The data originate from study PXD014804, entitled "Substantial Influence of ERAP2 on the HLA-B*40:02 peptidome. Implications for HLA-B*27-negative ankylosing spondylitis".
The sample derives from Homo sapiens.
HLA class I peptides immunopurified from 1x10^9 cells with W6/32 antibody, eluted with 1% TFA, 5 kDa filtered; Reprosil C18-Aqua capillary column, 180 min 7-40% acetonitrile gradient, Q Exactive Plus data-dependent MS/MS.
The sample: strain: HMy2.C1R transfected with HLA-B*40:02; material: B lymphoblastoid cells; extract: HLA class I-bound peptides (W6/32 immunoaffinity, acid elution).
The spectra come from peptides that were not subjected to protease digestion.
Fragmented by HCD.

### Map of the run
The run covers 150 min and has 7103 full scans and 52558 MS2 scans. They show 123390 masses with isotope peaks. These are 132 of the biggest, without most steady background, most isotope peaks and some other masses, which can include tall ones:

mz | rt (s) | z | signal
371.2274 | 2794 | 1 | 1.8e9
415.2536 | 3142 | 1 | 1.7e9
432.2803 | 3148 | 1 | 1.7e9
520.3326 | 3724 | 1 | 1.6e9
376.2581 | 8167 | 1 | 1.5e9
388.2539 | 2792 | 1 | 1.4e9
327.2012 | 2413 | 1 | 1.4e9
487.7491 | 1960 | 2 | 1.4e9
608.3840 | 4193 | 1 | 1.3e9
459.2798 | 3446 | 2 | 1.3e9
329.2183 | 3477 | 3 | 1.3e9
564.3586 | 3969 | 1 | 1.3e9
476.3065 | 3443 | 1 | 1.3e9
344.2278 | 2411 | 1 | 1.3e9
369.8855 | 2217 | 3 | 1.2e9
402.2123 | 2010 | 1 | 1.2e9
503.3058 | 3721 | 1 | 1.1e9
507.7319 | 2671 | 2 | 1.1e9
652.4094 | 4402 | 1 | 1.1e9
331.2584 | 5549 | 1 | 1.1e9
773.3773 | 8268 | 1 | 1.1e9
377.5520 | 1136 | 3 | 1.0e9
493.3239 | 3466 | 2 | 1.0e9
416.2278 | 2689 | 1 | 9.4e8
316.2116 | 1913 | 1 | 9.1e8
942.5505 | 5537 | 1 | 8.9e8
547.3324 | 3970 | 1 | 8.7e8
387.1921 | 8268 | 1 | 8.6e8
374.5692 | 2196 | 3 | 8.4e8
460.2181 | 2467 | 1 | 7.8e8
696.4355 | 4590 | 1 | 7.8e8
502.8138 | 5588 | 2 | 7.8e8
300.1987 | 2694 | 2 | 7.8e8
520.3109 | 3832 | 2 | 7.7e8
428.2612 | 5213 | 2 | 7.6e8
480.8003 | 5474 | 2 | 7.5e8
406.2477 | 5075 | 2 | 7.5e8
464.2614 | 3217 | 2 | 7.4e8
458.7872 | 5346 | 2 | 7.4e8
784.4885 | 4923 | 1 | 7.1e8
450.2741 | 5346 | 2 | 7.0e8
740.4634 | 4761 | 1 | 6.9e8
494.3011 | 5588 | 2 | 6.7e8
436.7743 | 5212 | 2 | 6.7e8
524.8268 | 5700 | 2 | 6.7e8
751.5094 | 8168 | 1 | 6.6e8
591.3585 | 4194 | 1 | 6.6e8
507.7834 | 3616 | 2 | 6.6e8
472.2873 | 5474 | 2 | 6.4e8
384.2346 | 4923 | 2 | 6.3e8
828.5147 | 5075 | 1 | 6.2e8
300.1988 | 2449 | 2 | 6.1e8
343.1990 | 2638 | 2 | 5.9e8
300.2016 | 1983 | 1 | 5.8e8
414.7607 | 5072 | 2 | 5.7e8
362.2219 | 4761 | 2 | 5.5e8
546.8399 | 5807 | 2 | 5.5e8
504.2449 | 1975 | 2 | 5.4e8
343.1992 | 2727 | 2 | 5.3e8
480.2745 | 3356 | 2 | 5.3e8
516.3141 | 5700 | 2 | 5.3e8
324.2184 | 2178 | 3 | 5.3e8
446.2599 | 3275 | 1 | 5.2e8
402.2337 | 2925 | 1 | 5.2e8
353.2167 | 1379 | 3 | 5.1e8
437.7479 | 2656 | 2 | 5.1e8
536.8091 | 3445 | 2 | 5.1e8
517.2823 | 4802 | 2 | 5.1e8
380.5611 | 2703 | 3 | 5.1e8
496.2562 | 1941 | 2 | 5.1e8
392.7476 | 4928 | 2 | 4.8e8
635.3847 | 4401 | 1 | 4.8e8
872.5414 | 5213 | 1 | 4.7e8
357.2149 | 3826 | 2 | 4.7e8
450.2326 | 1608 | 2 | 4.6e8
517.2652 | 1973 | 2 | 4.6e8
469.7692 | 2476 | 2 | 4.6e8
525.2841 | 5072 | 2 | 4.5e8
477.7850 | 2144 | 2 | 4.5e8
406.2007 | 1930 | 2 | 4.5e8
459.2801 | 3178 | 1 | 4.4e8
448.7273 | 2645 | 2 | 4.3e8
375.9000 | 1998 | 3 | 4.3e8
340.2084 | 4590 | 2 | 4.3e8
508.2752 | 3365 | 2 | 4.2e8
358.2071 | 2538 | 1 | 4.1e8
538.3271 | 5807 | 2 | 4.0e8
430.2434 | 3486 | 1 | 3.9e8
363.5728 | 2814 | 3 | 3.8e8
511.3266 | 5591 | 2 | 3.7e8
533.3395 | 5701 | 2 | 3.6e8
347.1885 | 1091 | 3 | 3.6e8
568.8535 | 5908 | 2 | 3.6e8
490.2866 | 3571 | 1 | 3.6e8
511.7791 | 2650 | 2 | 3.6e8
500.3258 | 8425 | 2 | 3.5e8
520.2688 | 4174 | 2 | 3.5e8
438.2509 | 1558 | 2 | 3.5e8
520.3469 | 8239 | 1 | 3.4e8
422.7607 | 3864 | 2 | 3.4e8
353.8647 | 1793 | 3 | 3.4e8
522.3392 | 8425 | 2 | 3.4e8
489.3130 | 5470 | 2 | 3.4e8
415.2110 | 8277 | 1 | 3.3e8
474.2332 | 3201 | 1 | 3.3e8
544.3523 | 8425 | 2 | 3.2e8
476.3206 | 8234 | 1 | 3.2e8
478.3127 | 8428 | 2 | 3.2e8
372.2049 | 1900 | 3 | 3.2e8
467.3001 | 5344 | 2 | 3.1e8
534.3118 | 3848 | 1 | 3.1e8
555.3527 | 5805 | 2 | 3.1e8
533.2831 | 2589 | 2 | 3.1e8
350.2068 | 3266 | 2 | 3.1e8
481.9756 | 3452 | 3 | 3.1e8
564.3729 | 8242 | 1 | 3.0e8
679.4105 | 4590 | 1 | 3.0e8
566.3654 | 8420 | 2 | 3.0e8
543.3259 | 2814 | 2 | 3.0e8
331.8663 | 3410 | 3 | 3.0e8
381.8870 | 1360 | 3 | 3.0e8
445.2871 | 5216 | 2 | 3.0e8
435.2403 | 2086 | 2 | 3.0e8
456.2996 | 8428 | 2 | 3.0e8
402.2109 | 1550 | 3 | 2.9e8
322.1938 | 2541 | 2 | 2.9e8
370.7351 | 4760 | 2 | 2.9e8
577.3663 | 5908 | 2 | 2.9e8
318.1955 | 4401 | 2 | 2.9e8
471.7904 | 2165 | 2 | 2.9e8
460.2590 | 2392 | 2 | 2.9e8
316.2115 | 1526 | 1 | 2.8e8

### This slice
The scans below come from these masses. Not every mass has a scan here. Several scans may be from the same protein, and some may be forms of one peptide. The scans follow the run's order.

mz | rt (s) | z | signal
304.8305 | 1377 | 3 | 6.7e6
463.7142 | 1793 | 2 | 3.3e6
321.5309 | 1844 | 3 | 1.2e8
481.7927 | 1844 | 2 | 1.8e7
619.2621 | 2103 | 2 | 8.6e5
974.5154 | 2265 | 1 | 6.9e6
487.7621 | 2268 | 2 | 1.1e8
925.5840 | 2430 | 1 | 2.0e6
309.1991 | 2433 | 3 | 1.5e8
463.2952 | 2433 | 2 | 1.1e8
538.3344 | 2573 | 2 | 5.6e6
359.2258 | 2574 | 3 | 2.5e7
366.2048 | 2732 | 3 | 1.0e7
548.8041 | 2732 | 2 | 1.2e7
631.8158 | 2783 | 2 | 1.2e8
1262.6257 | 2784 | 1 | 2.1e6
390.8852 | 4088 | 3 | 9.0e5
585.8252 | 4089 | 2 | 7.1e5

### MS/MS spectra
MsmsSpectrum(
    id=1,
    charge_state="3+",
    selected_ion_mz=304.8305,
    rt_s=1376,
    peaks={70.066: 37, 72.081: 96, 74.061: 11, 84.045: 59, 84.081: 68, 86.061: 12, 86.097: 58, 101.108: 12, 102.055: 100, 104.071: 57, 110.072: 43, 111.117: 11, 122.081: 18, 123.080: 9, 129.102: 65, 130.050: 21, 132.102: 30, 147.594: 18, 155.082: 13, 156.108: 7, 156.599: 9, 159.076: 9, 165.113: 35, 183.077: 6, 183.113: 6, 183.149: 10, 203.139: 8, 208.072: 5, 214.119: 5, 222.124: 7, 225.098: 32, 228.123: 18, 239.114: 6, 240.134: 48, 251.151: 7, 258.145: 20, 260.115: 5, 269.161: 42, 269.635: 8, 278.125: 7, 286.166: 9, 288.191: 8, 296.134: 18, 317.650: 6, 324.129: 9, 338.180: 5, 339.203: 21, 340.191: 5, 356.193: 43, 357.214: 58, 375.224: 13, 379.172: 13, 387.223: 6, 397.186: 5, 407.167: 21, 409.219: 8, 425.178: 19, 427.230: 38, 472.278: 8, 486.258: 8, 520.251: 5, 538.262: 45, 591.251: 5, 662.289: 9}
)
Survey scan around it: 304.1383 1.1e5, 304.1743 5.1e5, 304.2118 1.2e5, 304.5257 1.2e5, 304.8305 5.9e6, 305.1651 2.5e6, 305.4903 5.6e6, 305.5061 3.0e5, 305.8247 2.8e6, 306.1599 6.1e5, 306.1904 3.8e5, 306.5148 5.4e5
Possible identities:
  KEVEASHL [confident]
Matched peaks: y1 at 132.102, y2 at 269.161, y3 at 356.193, y4 at 427.230, y4^2 at 214.119, b2 at 258.145, b3 at 357.214, b4 at 486.258, y2-H2O at 251.151, y3-H2O at 338.180, y4-H2O at 409.219, y5-H2O at 538.262, y5-H2O^2 at 269.635, b2-H2O at 240.134, b3-H2O at 339.203, b3-NH3 at 340.191, a1 at 101.108, internal AS at 159.076, internal SH at 225.098, internal ASH-H2O at 278.125, internal ASH at 296.134, internal EASH at 425.178, imm V at 72.081, imm E-H2O at 84.045, imm K-NH3 at 84.081, imm L/I at 86.097, imm E at 102.055, imm H at 110.072

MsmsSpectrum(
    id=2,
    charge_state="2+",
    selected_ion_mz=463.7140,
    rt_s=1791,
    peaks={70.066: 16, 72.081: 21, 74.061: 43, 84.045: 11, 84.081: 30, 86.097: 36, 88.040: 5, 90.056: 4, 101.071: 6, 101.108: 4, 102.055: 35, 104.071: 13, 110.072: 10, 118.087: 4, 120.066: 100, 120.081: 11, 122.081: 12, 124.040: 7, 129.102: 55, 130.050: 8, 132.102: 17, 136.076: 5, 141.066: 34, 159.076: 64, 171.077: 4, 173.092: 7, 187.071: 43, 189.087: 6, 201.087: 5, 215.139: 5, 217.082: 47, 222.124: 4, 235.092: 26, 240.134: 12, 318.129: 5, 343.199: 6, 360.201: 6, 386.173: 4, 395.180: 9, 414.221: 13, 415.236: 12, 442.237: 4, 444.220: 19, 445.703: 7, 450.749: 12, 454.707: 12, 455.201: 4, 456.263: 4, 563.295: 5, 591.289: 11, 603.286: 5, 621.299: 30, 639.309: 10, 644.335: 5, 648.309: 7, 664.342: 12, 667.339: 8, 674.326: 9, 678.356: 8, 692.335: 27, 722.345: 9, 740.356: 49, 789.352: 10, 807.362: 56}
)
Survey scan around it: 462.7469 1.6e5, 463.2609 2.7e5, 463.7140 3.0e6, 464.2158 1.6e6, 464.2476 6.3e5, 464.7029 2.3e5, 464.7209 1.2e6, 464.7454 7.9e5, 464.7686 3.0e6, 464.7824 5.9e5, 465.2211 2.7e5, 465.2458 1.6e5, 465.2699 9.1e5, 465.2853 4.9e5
Possible identities:
  GETRFTDT [confident]
Matched peaks: y1 at 120.066, y2 at 235.092, y5 at 639.309, y6 at 740.356, b2 at 187.071, b4 at 444.220, b5 at 591.289, b6 at 692.335, b7 at 807.362, y1-H2O at 102.055, y2-H2O at 217.082, y3-H2O at 318.129, y5-H2O at 621.299, y6-H2O at 722.345, b6-H2O at 674.326, b7-H2O at 789.352, b7-H2O^2 at 395.180, a2 at 159.076, a5 at 563.295, a6 at 664.342, p-H2O^2 at 454.707, p-NH3^2 at 455.201, imm T at 74.061, imm E-H2O at 84.045, imm D at 88.040, imm F at 120.081

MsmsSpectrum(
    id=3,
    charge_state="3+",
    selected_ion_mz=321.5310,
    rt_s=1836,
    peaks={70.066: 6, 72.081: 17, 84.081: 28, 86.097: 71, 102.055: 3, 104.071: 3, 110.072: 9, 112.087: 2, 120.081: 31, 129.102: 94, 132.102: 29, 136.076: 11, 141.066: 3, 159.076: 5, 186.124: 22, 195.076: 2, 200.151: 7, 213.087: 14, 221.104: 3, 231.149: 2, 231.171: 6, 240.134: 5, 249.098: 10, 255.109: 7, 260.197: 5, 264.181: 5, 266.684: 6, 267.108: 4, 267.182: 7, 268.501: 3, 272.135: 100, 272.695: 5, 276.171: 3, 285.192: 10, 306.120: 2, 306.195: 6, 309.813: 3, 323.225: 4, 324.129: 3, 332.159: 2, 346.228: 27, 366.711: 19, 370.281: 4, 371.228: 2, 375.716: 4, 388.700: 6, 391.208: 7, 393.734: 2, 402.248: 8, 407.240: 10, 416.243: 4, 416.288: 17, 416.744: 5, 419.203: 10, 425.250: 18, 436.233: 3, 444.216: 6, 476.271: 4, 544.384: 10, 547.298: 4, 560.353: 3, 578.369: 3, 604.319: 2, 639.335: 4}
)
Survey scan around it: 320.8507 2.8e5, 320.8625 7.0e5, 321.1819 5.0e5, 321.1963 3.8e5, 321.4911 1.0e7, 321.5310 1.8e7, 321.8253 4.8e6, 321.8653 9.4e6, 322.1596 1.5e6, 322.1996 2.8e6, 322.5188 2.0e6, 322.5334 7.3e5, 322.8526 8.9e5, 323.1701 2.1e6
Possible identities:
  RDFKGKVL [confident]
Matched peaks: y1 at 132.102, y2 at 231.171, y4 at 416.288, y5 at 544.384, y5^2 at 272.695, y6^2 at 346.228, b2 at 272.135, b3 at 419.203, b4 at 547.298, b5 at 604.319, b6^2 at 366.711, b7^2 at 416.243, y5-NH3^2 at 264.181, b2-NH3 at 255.109, b7-H2O^2 at 407.240, a3 at 391.208, internal KG at 186.124, internal FK at 276.171, internal GKV at 285.192, imm V at 72.081, imm K-NH3 at 84.081, imm L/I at 86.097, imm R-NH3 at 112.087, imm F at 120.081

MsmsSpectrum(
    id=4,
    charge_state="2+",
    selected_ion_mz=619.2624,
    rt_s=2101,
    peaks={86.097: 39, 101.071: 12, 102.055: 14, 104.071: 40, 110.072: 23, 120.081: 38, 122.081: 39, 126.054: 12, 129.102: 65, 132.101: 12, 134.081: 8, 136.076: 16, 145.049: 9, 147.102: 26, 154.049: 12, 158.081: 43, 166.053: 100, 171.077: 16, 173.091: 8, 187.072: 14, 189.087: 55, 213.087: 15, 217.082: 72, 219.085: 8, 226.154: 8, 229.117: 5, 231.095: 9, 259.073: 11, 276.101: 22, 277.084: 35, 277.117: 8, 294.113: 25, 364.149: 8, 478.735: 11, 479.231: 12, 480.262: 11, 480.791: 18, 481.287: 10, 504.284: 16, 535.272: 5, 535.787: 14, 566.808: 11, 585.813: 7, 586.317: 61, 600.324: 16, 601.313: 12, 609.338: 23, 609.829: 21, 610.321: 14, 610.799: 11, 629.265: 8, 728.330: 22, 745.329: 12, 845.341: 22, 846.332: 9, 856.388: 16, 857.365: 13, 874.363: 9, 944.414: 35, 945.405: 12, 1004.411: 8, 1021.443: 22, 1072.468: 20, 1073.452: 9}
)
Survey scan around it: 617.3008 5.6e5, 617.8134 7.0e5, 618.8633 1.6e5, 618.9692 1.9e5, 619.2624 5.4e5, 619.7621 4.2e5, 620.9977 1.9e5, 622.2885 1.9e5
Possible identities:
  SEFETHNVQM(+15.99) [confident]
Matched peaks: y1 at 166.053, y2 at 294.113, y6 at 745.329, y7 at 874.363, y8 at 1021.443, b2 at 217.082, b3 at 364.149, b7 at 845.341, b8 at 944.414, b9 at 1072.468, y2-H2O at 276.101, y2-NH3 at 277.084, y8-NH3 at 1004.411, a2 at 189.087, imm Q at 101.071, imm E at 102.055, imm H at 110.072, imm F at 120.081

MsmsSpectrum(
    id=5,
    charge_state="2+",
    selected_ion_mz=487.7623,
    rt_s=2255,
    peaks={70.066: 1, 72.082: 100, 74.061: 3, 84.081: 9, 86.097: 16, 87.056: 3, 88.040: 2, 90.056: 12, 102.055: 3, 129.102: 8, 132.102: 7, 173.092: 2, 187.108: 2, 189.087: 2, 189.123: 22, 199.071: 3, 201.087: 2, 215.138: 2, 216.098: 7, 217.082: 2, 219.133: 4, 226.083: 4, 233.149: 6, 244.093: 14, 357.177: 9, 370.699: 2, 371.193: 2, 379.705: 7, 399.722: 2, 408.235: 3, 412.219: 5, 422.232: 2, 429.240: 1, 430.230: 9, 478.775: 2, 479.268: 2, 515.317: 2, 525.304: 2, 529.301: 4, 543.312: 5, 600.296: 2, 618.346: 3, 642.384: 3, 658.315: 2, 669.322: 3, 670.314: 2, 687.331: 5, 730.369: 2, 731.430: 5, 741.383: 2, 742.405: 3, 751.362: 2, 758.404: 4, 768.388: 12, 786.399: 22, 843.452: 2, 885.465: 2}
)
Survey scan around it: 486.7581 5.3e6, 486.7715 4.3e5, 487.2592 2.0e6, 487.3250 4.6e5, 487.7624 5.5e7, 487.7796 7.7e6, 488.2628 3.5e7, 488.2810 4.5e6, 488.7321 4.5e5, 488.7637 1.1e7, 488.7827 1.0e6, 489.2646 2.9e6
Possible identities:
  NEIKDSVVA [confident]
Matched peaks: y1 at 90.056, y2 at 189.123, y6 at 618.346, y7 at 731.430, b2 at 244.093, b3 at 357.177, b5 at 600.296, b6 at 687.331, b7 at 786.399, b8 at 885.465, y8-NH3 at 843.452, b2-H2O at 226.083, b6-H2O at 669.322, b7-H2O at 768.388, a1 at 87.056, a2 at 216.098, a7 at 758.404, internal SV at 187.108, internal KDSV at 430.230, imm V at 72.082, imm K-NH3 at 84.081, imm L/I at 86.097, imm D at 88.040, imm E at 102.055

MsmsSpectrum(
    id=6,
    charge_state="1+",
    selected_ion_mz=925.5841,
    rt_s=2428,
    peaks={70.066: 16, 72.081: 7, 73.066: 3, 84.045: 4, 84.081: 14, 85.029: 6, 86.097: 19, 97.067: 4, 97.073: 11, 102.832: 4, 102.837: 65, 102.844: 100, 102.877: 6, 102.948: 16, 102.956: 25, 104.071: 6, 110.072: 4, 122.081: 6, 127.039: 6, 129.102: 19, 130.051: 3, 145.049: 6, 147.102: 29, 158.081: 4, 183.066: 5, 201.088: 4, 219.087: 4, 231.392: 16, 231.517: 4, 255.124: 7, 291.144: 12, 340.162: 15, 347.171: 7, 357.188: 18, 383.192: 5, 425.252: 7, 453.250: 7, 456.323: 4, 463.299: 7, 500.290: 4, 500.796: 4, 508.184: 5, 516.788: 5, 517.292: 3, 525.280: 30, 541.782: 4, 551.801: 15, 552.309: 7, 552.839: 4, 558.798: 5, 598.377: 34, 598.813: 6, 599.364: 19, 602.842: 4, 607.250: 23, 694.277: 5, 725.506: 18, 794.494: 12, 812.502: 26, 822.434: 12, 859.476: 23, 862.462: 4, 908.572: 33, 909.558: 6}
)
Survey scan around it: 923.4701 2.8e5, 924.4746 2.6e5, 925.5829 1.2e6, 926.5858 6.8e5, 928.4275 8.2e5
Possible identities:
  AERIKPVL [fairly confident]
Matched peaks: y4 at 456.323, y6 at 725.506, b2 at 201.088, b3 at 357.188, b5 at 598.377, b7 at 794.494, b4-NH3 at 453.250, p-NH3 at 908.572, imm P at 70.066, imm V at 72.081, imm E-H2O at 84.045, imm K-NH3 at 84.081, imm L/I at 86.097

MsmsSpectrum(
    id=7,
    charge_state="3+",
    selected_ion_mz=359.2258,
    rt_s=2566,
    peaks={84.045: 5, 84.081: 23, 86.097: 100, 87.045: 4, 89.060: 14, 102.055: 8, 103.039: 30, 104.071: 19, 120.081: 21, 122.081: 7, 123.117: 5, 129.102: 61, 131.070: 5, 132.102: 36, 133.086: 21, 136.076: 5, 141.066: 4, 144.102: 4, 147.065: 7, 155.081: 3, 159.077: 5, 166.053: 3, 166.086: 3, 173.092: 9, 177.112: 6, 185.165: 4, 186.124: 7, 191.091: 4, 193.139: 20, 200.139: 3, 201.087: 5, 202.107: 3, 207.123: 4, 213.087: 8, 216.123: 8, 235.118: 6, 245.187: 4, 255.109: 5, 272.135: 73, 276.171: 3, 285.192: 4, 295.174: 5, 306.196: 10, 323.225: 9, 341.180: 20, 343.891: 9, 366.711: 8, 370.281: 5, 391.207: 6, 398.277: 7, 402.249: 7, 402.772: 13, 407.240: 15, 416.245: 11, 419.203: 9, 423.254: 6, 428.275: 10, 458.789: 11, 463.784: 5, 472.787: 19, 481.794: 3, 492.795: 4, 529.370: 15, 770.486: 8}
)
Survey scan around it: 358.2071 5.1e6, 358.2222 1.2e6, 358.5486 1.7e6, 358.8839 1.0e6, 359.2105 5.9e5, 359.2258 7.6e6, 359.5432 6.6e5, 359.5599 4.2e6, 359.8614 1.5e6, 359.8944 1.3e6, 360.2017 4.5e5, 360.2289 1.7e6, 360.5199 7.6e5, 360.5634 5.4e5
Against scan 3, this peptide measures about 113.08 Da heavier. The peaks in common include scan 3's b2, b3, b6^2, b7^2 and y1. Moved by the same mass, divided by the ion's charge: scan 3's y4 to 529.370 (y5 here), y6^2 to 402.772 (y7^2 here).
Possible identities:
  RDFKGKVLI [confident]
Matched peaks: y1 at 132.102, y2 at 245.187, y5 at 529.370, y7^2 at 402.772, b2 at 272.135, b3 at 419.203, b6^2 at 366.711, b7^2 at 416.245, b8^2 at 472.787, b2-NH3 at 255.109, b7-H2O^2 at 407.240, b8-H2O^2 at 463.784, a3 at 391.207, internal KG at 186.124, internal FK at 276.171, internal GKV at 285.192, internal GKVL at 398.277, imm K-NH3 at 84.081, imm L/I at 86.097, imm F at 120.081

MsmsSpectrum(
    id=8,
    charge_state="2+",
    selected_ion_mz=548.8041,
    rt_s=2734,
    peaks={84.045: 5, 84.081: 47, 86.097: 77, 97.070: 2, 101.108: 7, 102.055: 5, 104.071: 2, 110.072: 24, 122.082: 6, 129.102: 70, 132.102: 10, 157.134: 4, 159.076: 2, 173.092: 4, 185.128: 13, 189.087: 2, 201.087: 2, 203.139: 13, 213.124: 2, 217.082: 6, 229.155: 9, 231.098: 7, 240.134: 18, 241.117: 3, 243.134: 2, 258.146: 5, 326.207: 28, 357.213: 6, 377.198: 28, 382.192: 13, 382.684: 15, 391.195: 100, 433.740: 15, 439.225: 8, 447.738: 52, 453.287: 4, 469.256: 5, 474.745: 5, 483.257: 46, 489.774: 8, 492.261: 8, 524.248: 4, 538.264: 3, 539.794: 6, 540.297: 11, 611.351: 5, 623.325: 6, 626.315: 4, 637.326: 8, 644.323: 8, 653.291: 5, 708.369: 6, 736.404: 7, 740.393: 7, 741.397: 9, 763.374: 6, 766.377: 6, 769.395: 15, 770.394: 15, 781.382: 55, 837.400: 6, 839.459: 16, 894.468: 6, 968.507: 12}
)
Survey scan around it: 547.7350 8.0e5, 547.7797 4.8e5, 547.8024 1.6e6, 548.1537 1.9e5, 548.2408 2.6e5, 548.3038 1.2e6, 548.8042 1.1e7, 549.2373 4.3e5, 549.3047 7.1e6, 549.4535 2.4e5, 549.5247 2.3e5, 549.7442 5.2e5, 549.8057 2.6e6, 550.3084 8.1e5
Relative to scan 1, the neutral mass is about 184.12 Da heavier. Recurring here: scan 1's b2, b3 and y1. Moved by the same mass: that scan's y2 to 453.287 (y4 here), y4 to 611.351 (y6 here).
Possible identities:
  KEVEASHLAL [confident]
Matched peaks: y1 at 132.102, y2 at 203.139, y4 at 453.287, y6 at 611.351, y7 at 740.393, y8 at 839.459, y9 at 968.507, b2 at 258.146, b3 at 357.213, b6 at 644.323, b7 at 781.382, b7^2 at 391.195, b8 at 894.468, b8^2 at 447.738, b9^2 at 483.257, y2-H2O at 185.128, b2-H2O at 240.134, b2-NH3 at 241.117, b6-H2O at 626.315, b7-H2O at 763.374, b7-H2O^2 at 382.192, b7-NH3^2 at 382.684, b8-NH3^2 at 439.225, b9-NH3^2 at 474.745, a1 at 101.108, p-H2O^2 at 539.794, internal AS at 159.076, internal EA-CO at 173.092, internal EA at 201.087, imm E-H2O at 84.045, imm K-NH3 at 84.081, imm L/I at 86.097, imm E at 102.055, imm H at 110.072

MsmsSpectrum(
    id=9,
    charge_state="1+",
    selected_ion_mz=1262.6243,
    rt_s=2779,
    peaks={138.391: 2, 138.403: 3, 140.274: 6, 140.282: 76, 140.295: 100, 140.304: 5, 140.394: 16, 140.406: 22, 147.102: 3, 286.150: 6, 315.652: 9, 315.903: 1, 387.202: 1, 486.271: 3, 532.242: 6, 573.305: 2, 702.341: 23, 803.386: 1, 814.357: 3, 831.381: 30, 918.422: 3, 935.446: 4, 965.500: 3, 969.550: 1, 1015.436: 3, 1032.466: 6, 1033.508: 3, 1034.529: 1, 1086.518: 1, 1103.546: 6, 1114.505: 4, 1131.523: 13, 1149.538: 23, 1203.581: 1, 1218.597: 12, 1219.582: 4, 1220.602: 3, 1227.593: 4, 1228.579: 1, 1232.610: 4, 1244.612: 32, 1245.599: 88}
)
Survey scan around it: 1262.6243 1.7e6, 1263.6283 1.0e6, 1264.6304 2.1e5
Possible identities:
  RETVSEESNVL [confident]
Matched peaks: b2 at 286.150, b3 at 387.202, b4 at 486.271, b5 at 573.305, b6 at 702.341, b7 at 831.381, b8 at 918.422, b9 at 1032.466, b10 at 1131.523, b7-NH3 at 814.357, b9-NH3 at 1015.436, b10-NH3 at 1114.505, a10 at 1103.546, p-H2O at 1244.612, p-NH3 at 1245.599

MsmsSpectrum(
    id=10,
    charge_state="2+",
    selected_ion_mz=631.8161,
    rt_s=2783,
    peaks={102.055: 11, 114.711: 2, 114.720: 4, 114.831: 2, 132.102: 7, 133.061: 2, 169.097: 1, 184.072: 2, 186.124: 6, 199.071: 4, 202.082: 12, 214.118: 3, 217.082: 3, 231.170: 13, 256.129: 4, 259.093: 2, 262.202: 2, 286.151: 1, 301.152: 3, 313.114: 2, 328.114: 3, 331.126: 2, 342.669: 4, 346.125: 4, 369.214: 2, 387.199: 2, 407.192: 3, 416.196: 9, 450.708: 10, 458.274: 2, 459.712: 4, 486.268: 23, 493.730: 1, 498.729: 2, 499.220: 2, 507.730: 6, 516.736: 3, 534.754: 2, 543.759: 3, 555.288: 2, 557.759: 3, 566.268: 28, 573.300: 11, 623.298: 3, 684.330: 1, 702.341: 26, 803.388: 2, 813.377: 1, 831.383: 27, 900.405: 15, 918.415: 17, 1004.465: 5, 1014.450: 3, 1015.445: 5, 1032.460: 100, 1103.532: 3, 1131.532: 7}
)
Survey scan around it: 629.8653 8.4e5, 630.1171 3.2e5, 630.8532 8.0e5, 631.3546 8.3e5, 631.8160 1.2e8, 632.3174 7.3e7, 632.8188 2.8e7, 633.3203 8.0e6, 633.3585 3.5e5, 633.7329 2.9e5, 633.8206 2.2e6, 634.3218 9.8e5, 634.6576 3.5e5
The same neutral mass as scan 9, at another charge and at about the same time. Shared peaks include that scan's b3, b4, b5, b6, b7, b8, b9 and b10.
Possible identities:
  RETVSEESNVL [confident]
Matched peaks: y1 at 132.102, y2 at 231.170, b2 at 286.151, b3 at 387.199, b4 at 486.268, b5 at 573.300, b6 at 702.341, b7 at 831.383, b7^2 at 416.196, b8 at 918.415, b8^2 at 459.712, b9 at 1032.460, b9^2 at 516.736, b10 at 1131.532, b10^2 at 566.268, b5-H2O at 555.288, b6-H2O at 684.330, b6-H2O^2 at 342.669, b7-H2O at 813.377, b7-H2O^2 at 407.192, b8-H2O at 900.405, b8-H2O^2 at 450.708, b9-H2O at 1014.450, b9-H2O^2 at 507.730, b10-NH3^2 at 557.759, a4 at 458.274, a7 at 803.388, a9 at 1004.465, a10 at 1103.532, p-NH3^2 at 623.298, internal SN-H2O at 184.072, internal NV-CO at 186.124, internal SE-H2O at 199.071, internal SN at 202.082, internal NV at 214.118, internal SE at 217.082, internal EE at 259.093, internal SNV at 301.152, internal ESN-H2O at 313.114, internal SEE-H2O at 328.114, internal ESN at 331.126, internal SEE at 346.125, imm E at 102.055

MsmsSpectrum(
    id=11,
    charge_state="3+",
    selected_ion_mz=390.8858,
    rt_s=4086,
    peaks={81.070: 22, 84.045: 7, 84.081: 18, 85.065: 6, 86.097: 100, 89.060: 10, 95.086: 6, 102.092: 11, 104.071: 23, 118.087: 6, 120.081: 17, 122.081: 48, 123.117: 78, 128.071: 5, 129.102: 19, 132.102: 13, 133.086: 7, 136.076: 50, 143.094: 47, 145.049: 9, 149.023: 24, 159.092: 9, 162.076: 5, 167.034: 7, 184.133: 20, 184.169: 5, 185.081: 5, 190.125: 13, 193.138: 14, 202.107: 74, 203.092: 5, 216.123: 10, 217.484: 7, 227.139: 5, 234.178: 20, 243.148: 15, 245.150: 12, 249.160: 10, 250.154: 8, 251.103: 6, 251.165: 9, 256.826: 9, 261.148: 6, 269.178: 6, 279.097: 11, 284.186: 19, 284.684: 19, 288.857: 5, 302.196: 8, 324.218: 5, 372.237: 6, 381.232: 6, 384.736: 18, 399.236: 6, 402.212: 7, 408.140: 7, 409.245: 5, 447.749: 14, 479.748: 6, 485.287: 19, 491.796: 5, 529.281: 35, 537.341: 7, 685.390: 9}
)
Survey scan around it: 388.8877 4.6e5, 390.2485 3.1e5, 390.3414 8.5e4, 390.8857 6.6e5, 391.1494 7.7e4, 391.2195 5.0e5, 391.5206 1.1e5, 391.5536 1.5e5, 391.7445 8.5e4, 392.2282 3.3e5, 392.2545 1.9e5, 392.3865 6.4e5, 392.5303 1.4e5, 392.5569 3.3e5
Possible identities:
  LYDEIKKYV [confident]
Matched peaks: y1 at 118.087, y3 at 409.245, y4 at 537.341, y4^2 at 269.178, y7^2 at 447.749, y8^2 at 529.281, y6-H2O^2 at 381.232, a2 at 249.160, internal YDE at 408.140, imm E-H2O at 84.045, imm K-NH3 at 84.081, imm L/I at 86.097, imm Y at 136.076

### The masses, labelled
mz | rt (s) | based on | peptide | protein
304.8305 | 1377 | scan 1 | KEVEASHL | TRAF1
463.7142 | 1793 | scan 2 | GETRFTDT | EEF2
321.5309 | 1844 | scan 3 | RDFKGKVL | SUB1
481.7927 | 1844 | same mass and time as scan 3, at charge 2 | RDFKGKVL | SUB1
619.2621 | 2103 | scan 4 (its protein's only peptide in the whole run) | SEFETHNVQM(+15.99) | TET2 (rests on one peptide)
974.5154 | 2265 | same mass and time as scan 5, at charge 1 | NEIKDSVVA | EEF2
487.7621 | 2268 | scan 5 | NEIKDSVVA | EEF2
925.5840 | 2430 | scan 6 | AERIKPVL | EEF2
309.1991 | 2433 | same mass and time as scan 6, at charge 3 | AERIKPVL | EEF2
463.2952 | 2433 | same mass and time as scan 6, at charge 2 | AERIKPVL | EEF2
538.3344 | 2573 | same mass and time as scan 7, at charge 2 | RDFKGKVLI | SUB1
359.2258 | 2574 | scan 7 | RDFKGKVLI | SUB1
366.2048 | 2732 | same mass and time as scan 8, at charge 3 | KEVEASHLAL | TRAF1
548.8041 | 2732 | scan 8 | KEVEASHLAL | TRAF1
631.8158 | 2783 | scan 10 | RETVSEESNVL | EEF2
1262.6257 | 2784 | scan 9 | RETVSEESNVL | EEF2
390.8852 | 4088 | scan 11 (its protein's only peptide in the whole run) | LYDEIKKYV | SLC25A4 (rests on one peptide)
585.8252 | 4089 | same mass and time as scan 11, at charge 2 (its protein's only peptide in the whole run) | LYDEIKKYV | SLC25A4 (rests on one peptide)

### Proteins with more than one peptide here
- Scans 1 and 8: 2 peptides of TNF receptor-associated factor 1 (TRAF1, Q13077). These scans cover residues 206-215 of its 416 residues.
- Scans 2, 5, 6, 9 and 10: 4 peptides of Elongation factor 2 (EEF2, P13639). These scans cover residues 52-59, 148-155, 580-590 and 673-681 of its 858 residues.
- Scans 3 and 7: 2 peptides of Activated RNA polymerase II transcriptional coactivator p15 (SUB1, P53999). These scans cover residues 75-83 of its 127 residues.